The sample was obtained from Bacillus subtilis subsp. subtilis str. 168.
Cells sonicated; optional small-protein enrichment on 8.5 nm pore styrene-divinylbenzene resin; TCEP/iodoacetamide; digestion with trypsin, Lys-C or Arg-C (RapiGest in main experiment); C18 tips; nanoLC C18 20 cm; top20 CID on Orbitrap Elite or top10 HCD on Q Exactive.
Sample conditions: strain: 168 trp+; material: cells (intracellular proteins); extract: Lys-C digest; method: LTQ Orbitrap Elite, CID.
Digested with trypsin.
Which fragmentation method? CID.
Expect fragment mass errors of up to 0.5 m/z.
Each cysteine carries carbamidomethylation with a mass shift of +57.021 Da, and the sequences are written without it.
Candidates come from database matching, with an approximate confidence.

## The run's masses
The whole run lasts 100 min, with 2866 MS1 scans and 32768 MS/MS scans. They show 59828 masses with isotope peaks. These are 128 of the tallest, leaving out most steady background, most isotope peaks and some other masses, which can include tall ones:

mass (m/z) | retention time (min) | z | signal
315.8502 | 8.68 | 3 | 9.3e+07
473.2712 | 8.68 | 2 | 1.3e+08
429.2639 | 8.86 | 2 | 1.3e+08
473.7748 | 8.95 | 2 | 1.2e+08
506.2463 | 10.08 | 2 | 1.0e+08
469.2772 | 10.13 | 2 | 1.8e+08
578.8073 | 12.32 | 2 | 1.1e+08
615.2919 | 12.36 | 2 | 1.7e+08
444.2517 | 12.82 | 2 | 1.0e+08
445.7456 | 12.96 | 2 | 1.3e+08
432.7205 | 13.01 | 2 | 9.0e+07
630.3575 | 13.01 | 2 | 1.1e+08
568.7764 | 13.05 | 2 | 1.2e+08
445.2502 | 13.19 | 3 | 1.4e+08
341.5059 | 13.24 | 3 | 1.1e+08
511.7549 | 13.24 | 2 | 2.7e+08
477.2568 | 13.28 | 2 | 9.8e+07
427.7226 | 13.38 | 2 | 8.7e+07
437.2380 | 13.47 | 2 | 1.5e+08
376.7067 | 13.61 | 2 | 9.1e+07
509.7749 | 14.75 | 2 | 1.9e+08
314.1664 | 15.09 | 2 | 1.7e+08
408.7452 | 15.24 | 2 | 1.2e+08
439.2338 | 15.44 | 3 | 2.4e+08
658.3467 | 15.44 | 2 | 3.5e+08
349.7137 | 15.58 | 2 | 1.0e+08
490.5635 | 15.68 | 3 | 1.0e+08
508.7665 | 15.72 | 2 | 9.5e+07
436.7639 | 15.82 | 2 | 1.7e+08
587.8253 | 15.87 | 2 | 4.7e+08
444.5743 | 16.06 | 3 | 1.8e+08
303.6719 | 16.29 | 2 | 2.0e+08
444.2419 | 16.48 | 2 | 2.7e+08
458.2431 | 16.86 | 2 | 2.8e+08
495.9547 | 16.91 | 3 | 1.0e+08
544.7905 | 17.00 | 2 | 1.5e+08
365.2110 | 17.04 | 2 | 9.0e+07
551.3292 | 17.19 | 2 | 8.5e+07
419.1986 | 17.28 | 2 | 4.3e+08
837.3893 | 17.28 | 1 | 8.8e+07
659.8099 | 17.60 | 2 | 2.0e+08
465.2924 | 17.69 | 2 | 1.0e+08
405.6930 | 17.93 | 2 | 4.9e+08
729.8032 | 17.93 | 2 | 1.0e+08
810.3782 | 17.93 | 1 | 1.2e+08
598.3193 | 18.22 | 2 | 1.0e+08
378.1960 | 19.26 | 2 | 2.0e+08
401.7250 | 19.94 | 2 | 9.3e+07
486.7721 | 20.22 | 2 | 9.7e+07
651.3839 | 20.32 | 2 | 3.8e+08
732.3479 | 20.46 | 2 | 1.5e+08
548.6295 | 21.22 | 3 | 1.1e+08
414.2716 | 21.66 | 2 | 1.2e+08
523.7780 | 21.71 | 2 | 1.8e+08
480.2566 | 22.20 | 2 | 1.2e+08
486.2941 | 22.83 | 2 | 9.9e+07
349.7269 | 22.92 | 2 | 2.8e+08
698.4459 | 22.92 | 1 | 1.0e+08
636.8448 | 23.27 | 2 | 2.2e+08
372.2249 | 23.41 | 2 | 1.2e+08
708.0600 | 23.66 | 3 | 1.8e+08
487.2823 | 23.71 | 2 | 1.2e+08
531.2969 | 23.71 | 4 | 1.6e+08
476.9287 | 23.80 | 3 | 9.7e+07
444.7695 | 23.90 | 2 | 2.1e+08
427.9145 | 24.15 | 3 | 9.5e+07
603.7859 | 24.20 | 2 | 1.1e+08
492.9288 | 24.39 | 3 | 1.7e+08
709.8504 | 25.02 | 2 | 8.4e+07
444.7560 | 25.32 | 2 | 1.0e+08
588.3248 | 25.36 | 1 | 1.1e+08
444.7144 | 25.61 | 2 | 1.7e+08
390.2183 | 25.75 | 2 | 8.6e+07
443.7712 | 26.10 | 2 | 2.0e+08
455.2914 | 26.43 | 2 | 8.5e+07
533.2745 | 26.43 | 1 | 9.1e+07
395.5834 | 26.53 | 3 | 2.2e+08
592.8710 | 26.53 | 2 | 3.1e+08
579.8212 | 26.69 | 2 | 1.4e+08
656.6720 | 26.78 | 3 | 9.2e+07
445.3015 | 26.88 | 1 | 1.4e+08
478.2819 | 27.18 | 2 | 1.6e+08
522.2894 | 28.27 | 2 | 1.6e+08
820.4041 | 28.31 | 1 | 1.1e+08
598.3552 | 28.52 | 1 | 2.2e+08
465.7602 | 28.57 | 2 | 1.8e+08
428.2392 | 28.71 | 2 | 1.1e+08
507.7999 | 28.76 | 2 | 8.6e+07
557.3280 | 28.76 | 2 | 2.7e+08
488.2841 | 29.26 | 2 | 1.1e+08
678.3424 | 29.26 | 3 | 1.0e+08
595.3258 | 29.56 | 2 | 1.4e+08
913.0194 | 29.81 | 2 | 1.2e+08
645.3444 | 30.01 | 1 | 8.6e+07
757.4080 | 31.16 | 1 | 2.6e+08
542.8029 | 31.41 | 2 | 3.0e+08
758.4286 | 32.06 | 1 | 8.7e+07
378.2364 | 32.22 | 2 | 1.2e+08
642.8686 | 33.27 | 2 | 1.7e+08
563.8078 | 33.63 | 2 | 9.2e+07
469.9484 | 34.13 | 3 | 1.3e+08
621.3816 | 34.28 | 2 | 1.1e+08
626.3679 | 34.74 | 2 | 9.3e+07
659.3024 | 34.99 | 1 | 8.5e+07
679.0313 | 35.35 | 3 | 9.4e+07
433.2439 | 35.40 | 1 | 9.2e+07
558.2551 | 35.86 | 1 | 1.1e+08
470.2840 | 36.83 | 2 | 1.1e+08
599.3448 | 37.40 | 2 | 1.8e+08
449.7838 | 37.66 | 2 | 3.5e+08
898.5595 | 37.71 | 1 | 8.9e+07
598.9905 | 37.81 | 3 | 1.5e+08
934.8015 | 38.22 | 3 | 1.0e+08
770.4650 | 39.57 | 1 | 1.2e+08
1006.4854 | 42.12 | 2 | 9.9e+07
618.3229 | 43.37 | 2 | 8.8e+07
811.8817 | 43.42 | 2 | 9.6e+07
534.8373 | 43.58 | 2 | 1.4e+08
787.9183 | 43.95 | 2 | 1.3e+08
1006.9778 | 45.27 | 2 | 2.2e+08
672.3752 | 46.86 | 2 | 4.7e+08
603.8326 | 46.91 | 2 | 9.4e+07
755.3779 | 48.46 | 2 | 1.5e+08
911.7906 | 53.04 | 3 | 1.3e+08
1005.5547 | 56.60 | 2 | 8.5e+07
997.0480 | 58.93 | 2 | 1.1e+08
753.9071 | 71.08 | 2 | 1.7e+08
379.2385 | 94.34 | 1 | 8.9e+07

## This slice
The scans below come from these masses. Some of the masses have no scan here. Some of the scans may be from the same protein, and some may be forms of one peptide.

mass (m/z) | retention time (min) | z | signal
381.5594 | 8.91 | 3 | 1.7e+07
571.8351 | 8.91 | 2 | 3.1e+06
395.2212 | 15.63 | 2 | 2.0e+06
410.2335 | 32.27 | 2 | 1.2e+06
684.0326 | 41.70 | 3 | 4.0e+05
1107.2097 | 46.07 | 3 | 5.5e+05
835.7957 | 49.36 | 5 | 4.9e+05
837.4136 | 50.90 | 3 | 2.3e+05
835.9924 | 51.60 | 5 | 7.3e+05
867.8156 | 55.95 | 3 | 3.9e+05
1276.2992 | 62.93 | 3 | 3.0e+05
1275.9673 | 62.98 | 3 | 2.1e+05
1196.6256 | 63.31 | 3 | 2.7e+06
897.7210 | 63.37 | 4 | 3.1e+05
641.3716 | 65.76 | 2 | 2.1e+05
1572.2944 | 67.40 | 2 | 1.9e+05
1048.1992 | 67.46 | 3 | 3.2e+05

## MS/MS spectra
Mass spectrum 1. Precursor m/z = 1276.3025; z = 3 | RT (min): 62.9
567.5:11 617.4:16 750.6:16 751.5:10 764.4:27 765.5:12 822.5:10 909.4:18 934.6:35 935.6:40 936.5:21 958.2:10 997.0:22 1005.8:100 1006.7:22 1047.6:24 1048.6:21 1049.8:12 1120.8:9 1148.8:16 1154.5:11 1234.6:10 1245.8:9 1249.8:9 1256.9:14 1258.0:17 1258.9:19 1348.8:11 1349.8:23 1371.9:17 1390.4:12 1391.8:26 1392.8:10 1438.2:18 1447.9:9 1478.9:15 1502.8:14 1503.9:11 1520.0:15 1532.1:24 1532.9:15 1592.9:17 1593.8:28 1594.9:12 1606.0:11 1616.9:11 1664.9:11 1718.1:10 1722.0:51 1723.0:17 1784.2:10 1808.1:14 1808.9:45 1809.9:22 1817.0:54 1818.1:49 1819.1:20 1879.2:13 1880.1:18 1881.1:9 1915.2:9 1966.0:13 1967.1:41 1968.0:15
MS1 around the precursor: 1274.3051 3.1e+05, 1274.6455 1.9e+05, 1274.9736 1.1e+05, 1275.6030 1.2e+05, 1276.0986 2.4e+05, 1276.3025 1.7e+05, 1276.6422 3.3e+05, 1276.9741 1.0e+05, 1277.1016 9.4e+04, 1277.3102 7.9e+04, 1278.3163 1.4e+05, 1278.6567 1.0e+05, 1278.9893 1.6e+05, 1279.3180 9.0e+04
Assignments: 617.4 y6, 764.4 y7, 934.6 y9, 1047.6 y10, 1391.8 y13, 1005.8 y18^2, 1502.8 b13, 1817.0 b16, 1390.4 b24^2, 1532.1 b27^2, 1664.9 y15-H2O, 765.5 y7 iso1, 1392.8 y13 iso1, 1503.9 b13 iso1, 1818.1 b16 iso1
Putative peptide: VDRPFLGVQMIDMSQVPETYQENTLGLFGDQLGK at M+1 - 60% or VDRPFLGVQMIDMSQ[Deamidated]VPETYQENTLGLFGDQLGK - 15% or VDRPFLGVQ[Deamidated]MIDMSQVPETYQENTLGLFGDQLGK - 5%

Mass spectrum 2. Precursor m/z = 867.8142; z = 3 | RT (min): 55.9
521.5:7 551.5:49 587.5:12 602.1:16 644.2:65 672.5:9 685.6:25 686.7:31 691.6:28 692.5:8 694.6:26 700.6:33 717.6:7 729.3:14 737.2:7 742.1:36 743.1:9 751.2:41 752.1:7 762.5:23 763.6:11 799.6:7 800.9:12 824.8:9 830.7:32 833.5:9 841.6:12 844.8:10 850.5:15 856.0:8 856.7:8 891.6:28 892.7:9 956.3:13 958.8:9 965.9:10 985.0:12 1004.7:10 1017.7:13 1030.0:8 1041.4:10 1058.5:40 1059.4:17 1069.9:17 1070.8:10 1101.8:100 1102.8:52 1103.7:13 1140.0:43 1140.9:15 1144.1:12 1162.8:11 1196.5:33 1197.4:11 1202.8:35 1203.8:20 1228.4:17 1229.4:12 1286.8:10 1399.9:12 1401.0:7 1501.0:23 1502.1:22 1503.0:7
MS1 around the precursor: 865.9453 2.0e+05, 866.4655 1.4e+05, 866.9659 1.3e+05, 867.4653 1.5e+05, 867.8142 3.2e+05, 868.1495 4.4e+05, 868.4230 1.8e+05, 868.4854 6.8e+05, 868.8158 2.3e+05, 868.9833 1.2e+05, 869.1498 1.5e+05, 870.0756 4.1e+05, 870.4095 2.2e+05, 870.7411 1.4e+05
Assignments: 521.5 y5, 691.6 y7, 762.5 y8, 891.6 y9, 1004.7 y10, 1101.8 y11, 551.5 y11^2, 1202.8 y12, 602.1 y12^2, 844.8 y16^2, 965.9 y18^2, 1030.0 y19^2, 686.7 y19^3, 1058.5 y20^2, 1140.0 y21^2, 1196.5 y22^2, 672.5 b6, 1286.8 b11, 1399.9 b12, 700.6 b12^2, 1501.0 b13, 751.2 b13^2, 799.6 b14^2, 856.0 b15^2, 956.3 b17^2, 985.0 b18^2, 1041.4 b19^2, 1069.9 b20^2, 1228.4 b23^2, 742.1 b13-H2O^2, 644.2 b11^2 or y18^3, 692.5 y7 iso1, 763.6 y8 iso1, 892.7 y9 iso1, 1102.8 y11 iso1, 1203.8 y12 iso1, 1401.0 b12 iso1, 1502.1 b13 iso1
Putative peptide: LPLYGQELTRDITPIEAGIGFAVK - 99%

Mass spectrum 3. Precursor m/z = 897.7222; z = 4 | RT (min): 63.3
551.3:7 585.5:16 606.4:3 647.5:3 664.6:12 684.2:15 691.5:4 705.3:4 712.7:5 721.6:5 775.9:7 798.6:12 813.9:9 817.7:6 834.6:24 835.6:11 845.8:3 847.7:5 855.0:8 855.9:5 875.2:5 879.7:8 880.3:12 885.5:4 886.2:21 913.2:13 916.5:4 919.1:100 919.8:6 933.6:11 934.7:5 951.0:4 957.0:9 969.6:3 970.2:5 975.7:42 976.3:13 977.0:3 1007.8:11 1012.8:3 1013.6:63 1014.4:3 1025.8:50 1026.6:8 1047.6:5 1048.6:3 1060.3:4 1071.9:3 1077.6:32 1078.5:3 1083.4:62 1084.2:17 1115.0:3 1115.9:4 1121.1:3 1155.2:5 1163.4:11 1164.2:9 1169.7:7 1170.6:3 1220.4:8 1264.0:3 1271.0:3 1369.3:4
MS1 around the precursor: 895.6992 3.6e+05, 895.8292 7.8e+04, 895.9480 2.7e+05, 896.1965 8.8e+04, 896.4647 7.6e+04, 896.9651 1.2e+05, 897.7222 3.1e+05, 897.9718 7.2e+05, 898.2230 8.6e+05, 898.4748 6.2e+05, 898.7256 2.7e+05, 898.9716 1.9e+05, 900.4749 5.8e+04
Assignments: 1169.7 y11, 585.5 y11^2, 798.6 y15^2, 855.0 y16^2, 919.8 y17^2, 977.0 y18^2, 1025.8 y19^2, 684.2 y19^3, 1163.4 y21^2, 1220.4 y22^2, 813.9 y22^3, 886.2 y24^3, 919.1 y25^3, 957.0 y26^3, 975.7 y27^3, 1013.6 y28^3, 551.3 b5, 664.6 b6, 721.6 b7, 834.6 b8, 933.6 b9, 1264.0 b12, 647.5 b6-NH3, 817.7 b8-NH3, 1083.4 y20^2 or y30^3, 835.6 b8 iso1, 934.7 b9 iso1, 1170.6 y11 iso1
Putative peptide: LNIPIIGIVDTNCDPDEIDVVIPANDDAIRAVK - 99%

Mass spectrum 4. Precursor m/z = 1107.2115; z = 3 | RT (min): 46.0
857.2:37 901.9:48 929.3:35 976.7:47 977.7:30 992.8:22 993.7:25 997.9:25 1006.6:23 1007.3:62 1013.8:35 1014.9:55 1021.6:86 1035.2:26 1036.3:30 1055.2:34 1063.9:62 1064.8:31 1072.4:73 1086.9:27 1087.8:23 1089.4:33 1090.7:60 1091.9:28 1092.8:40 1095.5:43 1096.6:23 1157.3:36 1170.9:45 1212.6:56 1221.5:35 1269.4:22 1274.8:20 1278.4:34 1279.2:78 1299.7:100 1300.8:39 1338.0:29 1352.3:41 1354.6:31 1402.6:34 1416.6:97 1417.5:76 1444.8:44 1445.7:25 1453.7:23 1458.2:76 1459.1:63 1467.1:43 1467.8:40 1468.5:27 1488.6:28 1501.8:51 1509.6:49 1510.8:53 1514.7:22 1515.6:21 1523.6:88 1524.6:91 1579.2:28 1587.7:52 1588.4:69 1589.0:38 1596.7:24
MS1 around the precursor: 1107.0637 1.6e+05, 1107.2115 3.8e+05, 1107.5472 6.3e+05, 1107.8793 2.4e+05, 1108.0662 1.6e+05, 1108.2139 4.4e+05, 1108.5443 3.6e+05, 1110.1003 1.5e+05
Assignments: 857.2 b14^2, 1006.6 b16^2, 1035.2 b17^2, 1170.9 b20^2, 1221.5 b21^2, 1278.4 b22^2, 1416.6 b24^2, 1467.1 b25^2, 1523.6 b26^2
Putative peptide: EEAQRSGMYYVNQRWLGGTLTNFETIQK - 90%

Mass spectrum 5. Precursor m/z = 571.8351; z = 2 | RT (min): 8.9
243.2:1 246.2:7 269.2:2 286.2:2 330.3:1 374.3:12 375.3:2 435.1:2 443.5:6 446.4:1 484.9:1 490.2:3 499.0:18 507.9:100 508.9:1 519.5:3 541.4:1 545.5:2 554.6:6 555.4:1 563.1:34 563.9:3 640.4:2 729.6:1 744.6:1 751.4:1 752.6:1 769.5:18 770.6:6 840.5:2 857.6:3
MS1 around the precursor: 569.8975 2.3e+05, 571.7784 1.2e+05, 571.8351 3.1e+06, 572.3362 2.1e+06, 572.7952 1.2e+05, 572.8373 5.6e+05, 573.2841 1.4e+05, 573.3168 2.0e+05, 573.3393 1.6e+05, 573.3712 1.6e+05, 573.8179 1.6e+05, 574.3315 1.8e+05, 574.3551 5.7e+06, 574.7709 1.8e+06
Assignments: 374.3 y3, 857.6 y8, 640.4 b6, 769.5 b7, 269.2 b2-NH3, 563.1 parent-H2O^2, 375.3 y3 iso1, 770.6 b7 iso1
Putative peptide: ERIAVAEARK - 90% or KERIAVAEAR - 10%
Another sequence also explains some of the peaks.

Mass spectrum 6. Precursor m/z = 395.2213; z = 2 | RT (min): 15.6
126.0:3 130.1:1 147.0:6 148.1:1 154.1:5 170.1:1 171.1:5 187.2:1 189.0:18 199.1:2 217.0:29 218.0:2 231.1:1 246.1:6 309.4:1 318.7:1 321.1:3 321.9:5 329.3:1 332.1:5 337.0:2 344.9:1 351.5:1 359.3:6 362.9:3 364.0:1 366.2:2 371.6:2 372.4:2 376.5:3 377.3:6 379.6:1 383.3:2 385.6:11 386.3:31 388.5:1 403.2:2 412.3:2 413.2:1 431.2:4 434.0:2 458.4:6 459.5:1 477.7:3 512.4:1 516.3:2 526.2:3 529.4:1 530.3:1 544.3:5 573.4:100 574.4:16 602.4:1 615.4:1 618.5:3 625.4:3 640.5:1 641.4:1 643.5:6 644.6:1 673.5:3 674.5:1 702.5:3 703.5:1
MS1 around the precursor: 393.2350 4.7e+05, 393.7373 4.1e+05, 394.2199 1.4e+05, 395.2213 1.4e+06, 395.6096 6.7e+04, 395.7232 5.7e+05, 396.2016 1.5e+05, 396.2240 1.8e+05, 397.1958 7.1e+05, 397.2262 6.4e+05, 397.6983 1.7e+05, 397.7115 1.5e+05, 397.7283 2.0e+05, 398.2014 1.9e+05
Assignments: 147.0 y1, 246.1 y2, 359.3 y3, 458.4 y4, 573.4 y5, 702.5 y6, 217.0 b2, 332.1 b3, 431.2 b4, 544.3 b5, 643.5 b6, 199.1 b2-H2O, 526.2 b5-H2O, 189.0 a2, 403.2 a4, 386.3 parent-H2O^2, 459.5 y4 iso1, 574.4 y5 iso1, 644.6 b6 iso1, 703.5 y6 iso1
Putative peptide: SEDVIVK - 99%

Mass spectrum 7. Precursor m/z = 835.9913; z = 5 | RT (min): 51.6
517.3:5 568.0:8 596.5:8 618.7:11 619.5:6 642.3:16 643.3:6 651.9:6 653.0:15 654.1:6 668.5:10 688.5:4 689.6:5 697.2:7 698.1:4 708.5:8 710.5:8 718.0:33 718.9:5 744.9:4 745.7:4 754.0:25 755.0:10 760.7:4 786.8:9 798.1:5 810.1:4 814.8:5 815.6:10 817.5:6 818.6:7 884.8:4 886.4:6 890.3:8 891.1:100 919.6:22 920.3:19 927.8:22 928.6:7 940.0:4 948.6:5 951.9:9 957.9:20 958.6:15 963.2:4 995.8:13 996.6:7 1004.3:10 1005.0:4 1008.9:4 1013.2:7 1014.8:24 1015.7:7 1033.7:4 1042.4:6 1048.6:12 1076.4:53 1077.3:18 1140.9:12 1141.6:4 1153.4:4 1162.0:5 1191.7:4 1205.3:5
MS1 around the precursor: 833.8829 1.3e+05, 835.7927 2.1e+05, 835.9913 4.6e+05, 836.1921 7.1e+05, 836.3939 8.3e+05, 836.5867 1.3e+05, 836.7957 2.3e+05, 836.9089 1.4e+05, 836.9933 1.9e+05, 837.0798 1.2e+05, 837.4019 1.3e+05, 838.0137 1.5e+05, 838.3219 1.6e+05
Assignments: 708.5 y12^2, 927.8 y16^2, 1076.4 y19^2, 718.0 y19^3, 1140.9 y20^2, 1205.3 y21^2, 919.6 y24^3, 957.9 y25^3, 995.8 y26^3, 1014.8 y27^3, 642.3 b6, 886.4 b8, 1033.7 b9, 1191.7 b11, 653.0 b12^2, 710.5 b13^2, 754.0 b14^2, 1004.3 b18-H2O^2 or b18-NH3^2, 643.3 b6 iso1
Putative peptide: ARN[Deamidated]GEIPFFTGIDSPYEEPEAPELVLDSGQHDREACK at M+1 - 75% or ARN[Deamidated]GEIPFFTGIDSPYEEPEAPELVLDSGQ[Deamidated]HDREACK - 10%
The 1 Da shift has two readings: isotope or deamidation.

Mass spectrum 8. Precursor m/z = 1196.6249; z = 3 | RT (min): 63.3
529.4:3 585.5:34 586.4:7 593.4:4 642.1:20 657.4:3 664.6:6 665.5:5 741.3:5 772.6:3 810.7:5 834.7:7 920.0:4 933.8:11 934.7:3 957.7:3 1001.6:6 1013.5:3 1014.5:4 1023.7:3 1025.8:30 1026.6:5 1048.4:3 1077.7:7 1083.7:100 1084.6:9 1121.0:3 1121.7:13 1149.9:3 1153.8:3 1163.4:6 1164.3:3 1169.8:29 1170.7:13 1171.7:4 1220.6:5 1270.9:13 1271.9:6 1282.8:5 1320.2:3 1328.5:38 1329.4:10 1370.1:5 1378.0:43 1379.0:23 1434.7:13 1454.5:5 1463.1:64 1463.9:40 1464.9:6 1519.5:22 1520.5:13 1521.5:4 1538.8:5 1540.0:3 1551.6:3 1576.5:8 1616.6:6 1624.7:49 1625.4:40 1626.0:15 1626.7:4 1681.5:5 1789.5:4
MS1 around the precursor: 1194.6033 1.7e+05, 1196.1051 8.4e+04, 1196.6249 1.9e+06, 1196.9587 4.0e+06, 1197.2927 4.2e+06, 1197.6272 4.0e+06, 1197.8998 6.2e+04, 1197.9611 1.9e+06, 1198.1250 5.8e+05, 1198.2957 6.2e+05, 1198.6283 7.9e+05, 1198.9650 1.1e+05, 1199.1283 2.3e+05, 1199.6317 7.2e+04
Same neutral mass as scan 3, at another charge and at about the same time. Recurring here: scan 3's b6, b8, b9, y11, y11^2, y19^2 and y21^2.
Assignments: 657.4 y6, 772.6 y7, 1001.6 y9, 1169.8 y11, 585.5 y11^2, 1282.8 y12, 642.1 y12^2, 1025.8 y19^2, 1163.4 y21^2, 1270.9 y23^2, 1328.5 y24^2, 1378.0 y25^2, 1463.1 y27^2, 1519.5 y28^2, 1624.7 y30^2, 664.6 b6, 834.7 b8, 933.8 b9, 1149.9 b11, 1538.8 b14, 934.7 b9 iso1, 1170.7 y11 iso1, 1540.0 b14 iso1
Putative peptide: LNIPIIGIVDTNCDPDEIDVVIPANDDAIRAVK - 99%

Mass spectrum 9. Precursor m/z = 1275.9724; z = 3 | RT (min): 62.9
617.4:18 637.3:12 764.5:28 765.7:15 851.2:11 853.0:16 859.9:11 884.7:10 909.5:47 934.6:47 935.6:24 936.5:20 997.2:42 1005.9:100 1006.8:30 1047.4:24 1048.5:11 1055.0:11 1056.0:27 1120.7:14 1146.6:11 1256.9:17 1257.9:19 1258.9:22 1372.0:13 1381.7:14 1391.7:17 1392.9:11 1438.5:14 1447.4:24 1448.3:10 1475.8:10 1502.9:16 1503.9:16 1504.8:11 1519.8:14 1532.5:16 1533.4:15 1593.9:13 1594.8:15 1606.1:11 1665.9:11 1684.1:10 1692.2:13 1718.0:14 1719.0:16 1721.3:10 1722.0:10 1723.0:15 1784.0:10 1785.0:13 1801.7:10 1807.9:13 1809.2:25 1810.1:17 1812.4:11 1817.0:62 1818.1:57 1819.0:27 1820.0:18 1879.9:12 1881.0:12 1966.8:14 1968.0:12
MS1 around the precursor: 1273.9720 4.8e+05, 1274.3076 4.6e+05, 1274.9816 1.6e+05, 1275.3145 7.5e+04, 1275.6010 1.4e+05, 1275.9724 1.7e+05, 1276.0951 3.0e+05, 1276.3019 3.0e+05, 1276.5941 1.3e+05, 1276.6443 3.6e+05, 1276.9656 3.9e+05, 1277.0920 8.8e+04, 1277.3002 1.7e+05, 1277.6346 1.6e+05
Assignments: 617.4 y6, 764.5 y7, 934.6 y9, 1391.7 y13, 1519.8 y14, 1784.0 y16, 1005.9 y18^2, 1055.0 y19^2, 884.7 b8, 1256.9 b11, 1718.0 b15, 1817.0 b16, 909.5 b16^2, 935.6 y9 iso1, 1392.9 y13 iso1, 1719.0 b15 iso1, 1785.0 y16 iso1, 1818.1 b16 iso1
Putative peptide: VDRPFLGVQMIDMSQVPETYQENTLGLFGDQLGK - 90%

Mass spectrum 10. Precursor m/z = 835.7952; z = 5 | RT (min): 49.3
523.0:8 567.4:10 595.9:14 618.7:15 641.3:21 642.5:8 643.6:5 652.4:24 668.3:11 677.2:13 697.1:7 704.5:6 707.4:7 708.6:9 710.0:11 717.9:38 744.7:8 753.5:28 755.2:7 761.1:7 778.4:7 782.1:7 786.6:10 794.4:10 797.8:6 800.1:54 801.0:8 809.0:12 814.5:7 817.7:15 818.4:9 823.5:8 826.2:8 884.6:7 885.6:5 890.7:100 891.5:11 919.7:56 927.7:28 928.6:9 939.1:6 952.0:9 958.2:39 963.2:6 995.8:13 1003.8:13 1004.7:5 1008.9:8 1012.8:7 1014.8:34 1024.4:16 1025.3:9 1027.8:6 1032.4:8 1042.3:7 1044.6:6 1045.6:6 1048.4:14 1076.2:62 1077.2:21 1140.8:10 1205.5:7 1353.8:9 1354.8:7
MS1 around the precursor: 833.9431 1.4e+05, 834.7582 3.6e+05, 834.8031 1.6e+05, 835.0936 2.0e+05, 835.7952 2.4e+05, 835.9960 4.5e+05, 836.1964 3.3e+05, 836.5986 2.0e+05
Assignments: 778.4 y6, 708.6 y12^2, 814.5 y14^2, 927.7 y16^2, 963.2 y17^2, 1027.8 y18^2, 1076.2 y19^2, 717.9 y19^3, 1140.8 y20^2, 890.7 y23^3, 919.7 y24^3, 958.2 y25^3, 995.8 y26^3, 1014.8 y27^3, 1048.4 y28^3, 641.3 b6, 1032.4 b9, 567.4 b10^2, 595.9 b11^2, 710.0 b13^2, 753.5 b14^2, 1012.8 b18^2, 642.5 b6 iso1
Putative peptide: ARNGEIPFFTGIDSPYEEPEAPELVLDSGQHDREACK at M+1 - 80% or ARNGEIPFFTGIDSPYEEPEAPELVLDSGQ[Deamidated]HDREACK - 5%
The 1 Da shift has two readings: isotope or deamidation.

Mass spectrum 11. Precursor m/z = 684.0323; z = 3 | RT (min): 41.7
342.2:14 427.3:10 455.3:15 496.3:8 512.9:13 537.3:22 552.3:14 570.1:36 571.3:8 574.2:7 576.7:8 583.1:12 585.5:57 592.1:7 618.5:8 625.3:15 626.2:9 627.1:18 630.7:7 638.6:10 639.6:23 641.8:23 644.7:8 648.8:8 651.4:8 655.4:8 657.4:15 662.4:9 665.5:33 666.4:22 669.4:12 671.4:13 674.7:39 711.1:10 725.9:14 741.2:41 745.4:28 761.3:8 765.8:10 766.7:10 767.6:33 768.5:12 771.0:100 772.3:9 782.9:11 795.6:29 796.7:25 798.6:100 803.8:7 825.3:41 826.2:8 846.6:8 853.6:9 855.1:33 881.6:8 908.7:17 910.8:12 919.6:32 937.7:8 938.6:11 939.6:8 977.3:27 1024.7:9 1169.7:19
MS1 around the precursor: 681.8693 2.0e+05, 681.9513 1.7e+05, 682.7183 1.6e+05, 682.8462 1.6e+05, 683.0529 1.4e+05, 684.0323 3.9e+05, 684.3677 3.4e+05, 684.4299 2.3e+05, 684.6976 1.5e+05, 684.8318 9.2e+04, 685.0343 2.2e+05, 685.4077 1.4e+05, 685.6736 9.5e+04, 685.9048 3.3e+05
Relative to scan 8, this peptide measures about 1537.78 Da lighter. Recurring here: scan 8's y6, y11, y11^2 and y12^2.
Assignments: 657.4 y6, 1169.7 y11, 585.5 y11^2, 641.8 y12^2, 741.2 y14^2, 798.6 y15^2, 855.1 y16^2, 919.6 y17^2, 977.3 y18^2, 342.2 b3, 570.1 b5, 669.4 b6, 881.6 b8, 552.3 b5-H2O, 651.4 b6-H2O, 630.7 b12-H2O^2, 455.3 b4 or y4-H2O
Putative peptide: PDEIDVVIPANDDAIRAVK - 99%

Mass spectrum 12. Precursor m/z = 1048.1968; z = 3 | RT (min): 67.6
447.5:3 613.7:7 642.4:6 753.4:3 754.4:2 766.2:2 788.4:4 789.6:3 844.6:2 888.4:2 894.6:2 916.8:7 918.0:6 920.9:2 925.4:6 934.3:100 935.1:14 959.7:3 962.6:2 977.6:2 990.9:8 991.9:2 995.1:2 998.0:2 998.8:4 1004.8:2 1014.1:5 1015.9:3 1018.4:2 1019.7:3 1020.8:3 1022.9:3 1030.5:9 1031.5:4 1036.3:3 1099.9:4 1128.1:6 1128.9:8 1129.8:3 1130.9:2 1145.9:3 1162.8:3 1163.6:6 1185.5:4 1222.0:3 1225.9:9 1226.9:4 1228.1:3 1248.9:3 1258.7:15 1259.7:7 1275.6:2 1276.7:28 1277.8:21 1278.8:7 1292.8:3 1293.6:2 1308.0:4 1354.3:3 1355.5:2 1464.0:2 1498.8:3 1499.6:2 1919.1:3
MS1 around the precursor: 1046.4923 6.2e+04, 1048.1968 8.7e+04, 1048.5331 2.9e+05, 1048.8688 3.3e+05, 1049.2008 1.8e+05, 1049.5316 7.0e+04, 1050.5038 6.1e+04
Assignments: 447.5 y4, 916.8 y8, 1128.9 y10, 1225.9 y11, 613.7 y11^2, 934.3 y17^2, 990.9 y18^2, 1099.9 y20^2, 1163.6 b12, 1276.7 b13, 959.7 b19^2, 998.8 y9-NH3, 1258.7 b13-H2O, 1129.8 y10 iso1, 1259.7 b13-H2O iso1, 1277.8 b13 iso1
Putative peptide: VSESGVESLGFAIPSNDVEPIVDQLLQN[Deamidated]GK - 65% or VSESGVESLGFAIPSNDVEPIVDQLLQ[Deamidated]NGK - 15% or VSESGVESLGFAIPSNDVEPIVDQ[Deamidated]LLQNGK - 10%
Too few site-determining ions to place the modification firmly.

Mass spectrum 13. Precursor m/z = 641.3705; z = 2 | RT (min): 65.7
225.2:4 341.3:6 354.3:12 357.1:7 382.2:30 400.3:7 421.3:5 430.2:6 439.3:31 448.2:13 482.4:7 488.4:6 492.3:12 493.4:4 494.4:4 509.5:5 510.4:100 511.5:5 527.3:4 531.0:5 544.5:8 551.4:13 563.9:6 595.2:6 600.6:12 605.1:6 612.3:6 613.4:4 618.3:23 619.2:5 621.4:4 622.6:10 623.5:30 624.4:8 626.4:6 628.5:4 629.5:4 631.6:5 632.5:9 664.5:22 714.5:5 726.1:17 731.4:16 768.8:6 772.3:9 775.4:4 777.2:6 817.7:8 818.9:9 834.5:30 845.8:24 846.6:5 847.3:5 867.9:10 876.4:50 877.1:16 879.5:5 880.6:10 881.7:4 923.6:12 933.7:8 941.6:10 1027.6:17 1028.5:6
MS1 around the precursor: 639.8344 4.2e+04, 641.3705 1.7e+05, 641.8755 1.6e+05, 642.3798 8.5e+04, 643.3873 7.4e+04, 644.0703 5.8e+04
Compared with scan 8, the neutral mass is about 2306.13 Da lighter. Recurring here: that scan's b6, b8 and b9.
Assignments: 448.2 y4, 618.3 y6, 731.4 y7, 941.6 y9, 341.3 b3, 551.4 b5, 664.5 b6, 834.5 b8, 933.7 b9, 430.2 y4-H2O, 923.6 y9-H2O, 421.3 b4-NH3, 632.5 parent-H2O^2, 619.2 y6 iso1
Putative peptide: LNIPIIGIVDTN - 60%

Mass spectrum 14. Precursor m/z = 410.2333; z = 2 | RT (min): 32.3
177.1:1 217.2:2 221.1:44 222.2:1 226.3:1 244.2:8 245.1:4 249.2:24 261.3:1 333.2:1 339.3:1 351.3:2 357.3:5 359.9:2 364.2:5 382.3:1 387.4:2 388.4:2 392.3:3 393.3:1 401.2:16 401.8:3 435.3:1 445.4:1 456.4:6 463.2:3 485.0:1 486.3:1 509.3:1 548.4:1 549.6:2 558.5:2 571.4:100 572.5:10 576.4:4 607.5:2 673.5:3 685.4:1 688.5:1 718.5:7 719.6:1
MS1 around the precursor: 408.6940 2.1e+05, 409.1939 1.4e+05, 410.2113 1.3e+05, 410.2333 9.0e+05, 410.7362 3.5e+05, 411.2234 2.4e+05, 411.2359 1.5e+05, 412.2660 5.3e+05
Assignments: 244.2 y2, 357.3 y3, 456.4 y4, 571.4 y5, 718.5 y6, 359.9 y6^2, 249.2 b2, 364.2 b3, 463.2 b4, 576.4 b5, 673.5 b6, 221.1 a2, 401.2 parent-H2O^2, 572.5 y5 iso1, 719.6 y6 iso1
Putative peptide: TFDVLPK - 99%

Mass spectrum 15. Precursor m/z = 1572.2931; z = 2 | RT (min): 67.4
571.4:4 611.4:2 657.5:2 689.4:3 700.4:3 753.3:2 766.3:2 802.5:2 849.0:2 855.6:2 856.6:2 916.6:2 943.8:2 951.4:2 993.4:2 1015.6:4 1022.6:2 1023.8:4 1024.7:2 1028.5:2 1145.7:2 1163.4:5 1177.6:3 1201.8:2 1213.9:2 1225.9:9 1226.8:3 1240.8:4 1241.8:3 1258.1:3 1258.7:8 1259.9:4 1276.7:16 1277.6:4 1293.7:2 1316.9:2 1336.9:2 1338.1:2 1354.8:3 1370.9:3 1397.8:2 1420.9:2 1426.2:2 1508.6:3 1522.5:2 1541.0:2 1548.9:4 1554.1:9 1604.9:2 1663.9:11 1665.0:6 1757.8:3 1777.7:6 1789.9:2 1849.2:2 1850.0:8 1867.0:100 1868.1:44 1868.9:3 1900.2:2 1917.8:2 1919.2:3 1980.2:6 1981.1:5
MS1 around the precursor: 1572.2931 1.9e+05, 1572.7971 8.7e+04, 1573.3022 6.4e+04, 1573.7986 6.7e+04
Assignments: 1015.6 y9, 1225.9 y11, 1354.8 y12, 1867.0 y17, 1980.2 y18, 1370.9 y26^2, 1522.5 y29^2, 1276.7 b13, 1917.8 b19, 1850.0 y17-NH3, 1145.7 b12-H2O, 1258.7 b13-H2O, 1226.8 y11 iso1, 1259.9 b13-H2O iso1, 1277.6 b13 iso1, 1868.1 y17 iso1, 1981.1 y18 iso1
Putative peptide: VSESGVESLGFAIPSNDVEPIVDQLLQ[Deamidated]NGK at M+1 - 70% or VSESGVESLGFAIPSN[Deamidated]DVEPIVDQLLQN[Deamidated]GK - 15%

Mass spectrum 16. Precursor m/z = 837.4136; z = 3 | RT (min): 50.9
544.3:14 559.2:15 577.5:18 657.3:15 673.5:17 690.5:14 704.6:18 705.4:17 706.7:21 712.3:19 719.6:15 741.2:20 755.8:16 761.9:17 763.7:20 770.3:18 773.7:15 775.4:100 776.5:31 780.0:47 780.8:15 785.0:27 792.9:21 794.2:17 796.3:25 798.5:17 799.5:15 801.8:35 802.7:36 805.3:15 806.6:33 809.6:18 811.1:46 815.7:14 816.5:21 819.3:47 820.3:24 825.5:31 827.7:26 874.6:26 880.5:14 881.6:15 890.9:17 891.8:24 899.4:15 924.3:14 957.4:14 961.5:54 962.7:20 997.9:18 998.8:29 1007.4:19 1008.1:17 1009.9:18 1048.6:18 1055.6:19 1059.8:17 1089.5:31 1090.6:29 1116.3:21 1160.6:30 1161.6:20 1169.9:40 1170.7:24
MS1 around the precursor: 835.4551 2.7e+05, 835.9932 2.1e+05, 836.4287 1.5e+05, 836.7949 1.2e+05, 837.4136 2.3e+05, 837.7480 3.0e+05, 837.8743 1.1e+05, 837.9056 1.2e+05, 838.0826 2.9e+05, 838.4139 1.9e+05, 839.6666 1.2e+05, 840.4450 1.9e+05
Assignments: none made
Putative peptide: unknown

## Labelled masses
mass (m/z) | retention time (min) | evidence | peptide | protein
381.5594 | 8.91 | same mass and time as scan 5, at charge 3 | ERIAVAEARK | rpsB
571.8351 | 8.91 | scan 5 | ERIAVAEARK | rpsB
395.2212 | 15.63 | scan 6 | SEDVIVK | htrB
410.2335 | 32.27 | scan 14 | TFDVLPK | rpsB
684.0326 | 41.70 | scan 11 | PDEIDVVIPANDDAIRAVK | rpsB
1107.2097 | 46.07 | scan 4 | EEAQRSGMYYVNQRWLGGTLTNFETIQK | rpsB
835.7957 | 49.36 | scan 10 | ARNGEIPFFTGIDSPYEEPEAPELVLDSGQHDREACK at M+1 (uncertain) | cysC
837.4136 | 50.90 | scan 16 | unknown | -
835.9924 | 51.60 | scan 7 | ARN[Deamidated]GEIPFFTGIDSPYEEPEAPELVLDSGQHDREACK at M+1 (uncertain) | cysC
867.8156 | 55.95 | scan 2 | LPLYGQELTRDITPIEAGIGFAVK | gcvT
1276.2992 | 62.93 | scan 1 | VDRPFLGVQMIDMSQVPETYQENTLGLFGDQLGK at M+1 (modification uncertain) | htrB
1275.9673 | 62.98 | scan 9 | VDRPFLGVQMIDMSQVPETYQENTLGLFGDQLGK | htrB
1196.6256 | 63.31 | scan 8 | LNIPIIGIVDTNCDPDEIDVVIPANDDAIRAVK | rpsB
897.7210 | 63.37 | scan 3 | LNIPIIGIVDTNCDPDEIDVVIPANDDAIRAVK | rpsB
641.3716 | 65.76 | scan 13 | LNIPIIGIVDTN (uncertain) | rpsB, if the peptide is right
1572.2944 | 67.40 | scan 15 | VSESGVESLGFAIPSNDVEPIVDQLLQ[Deamidated]NGK at M+1 (modification uncertain) | htrB
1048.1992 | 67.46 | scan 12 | VSESGVESLGFAIPSNDVEPIVDQLLQN[Deamidated]GK (site uncertain) | htrB

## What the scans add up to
- Scans 1, 6, 9, 12 and 15: 3 peptides of Serine protease Do-like HtrB (htrB, Q9R9I1). These scans cover residues 317-380 and 400-406 of its 458 residues.
- Scans 3, 4, 5, 8, 11 and 14: 5 peptides of Small ribosomal subunit protein uS2 (rpsB, P21464). These scans cover residues 82-109, 125-131 and 169-211 of its 246 residues. Scan 13 may belong here too.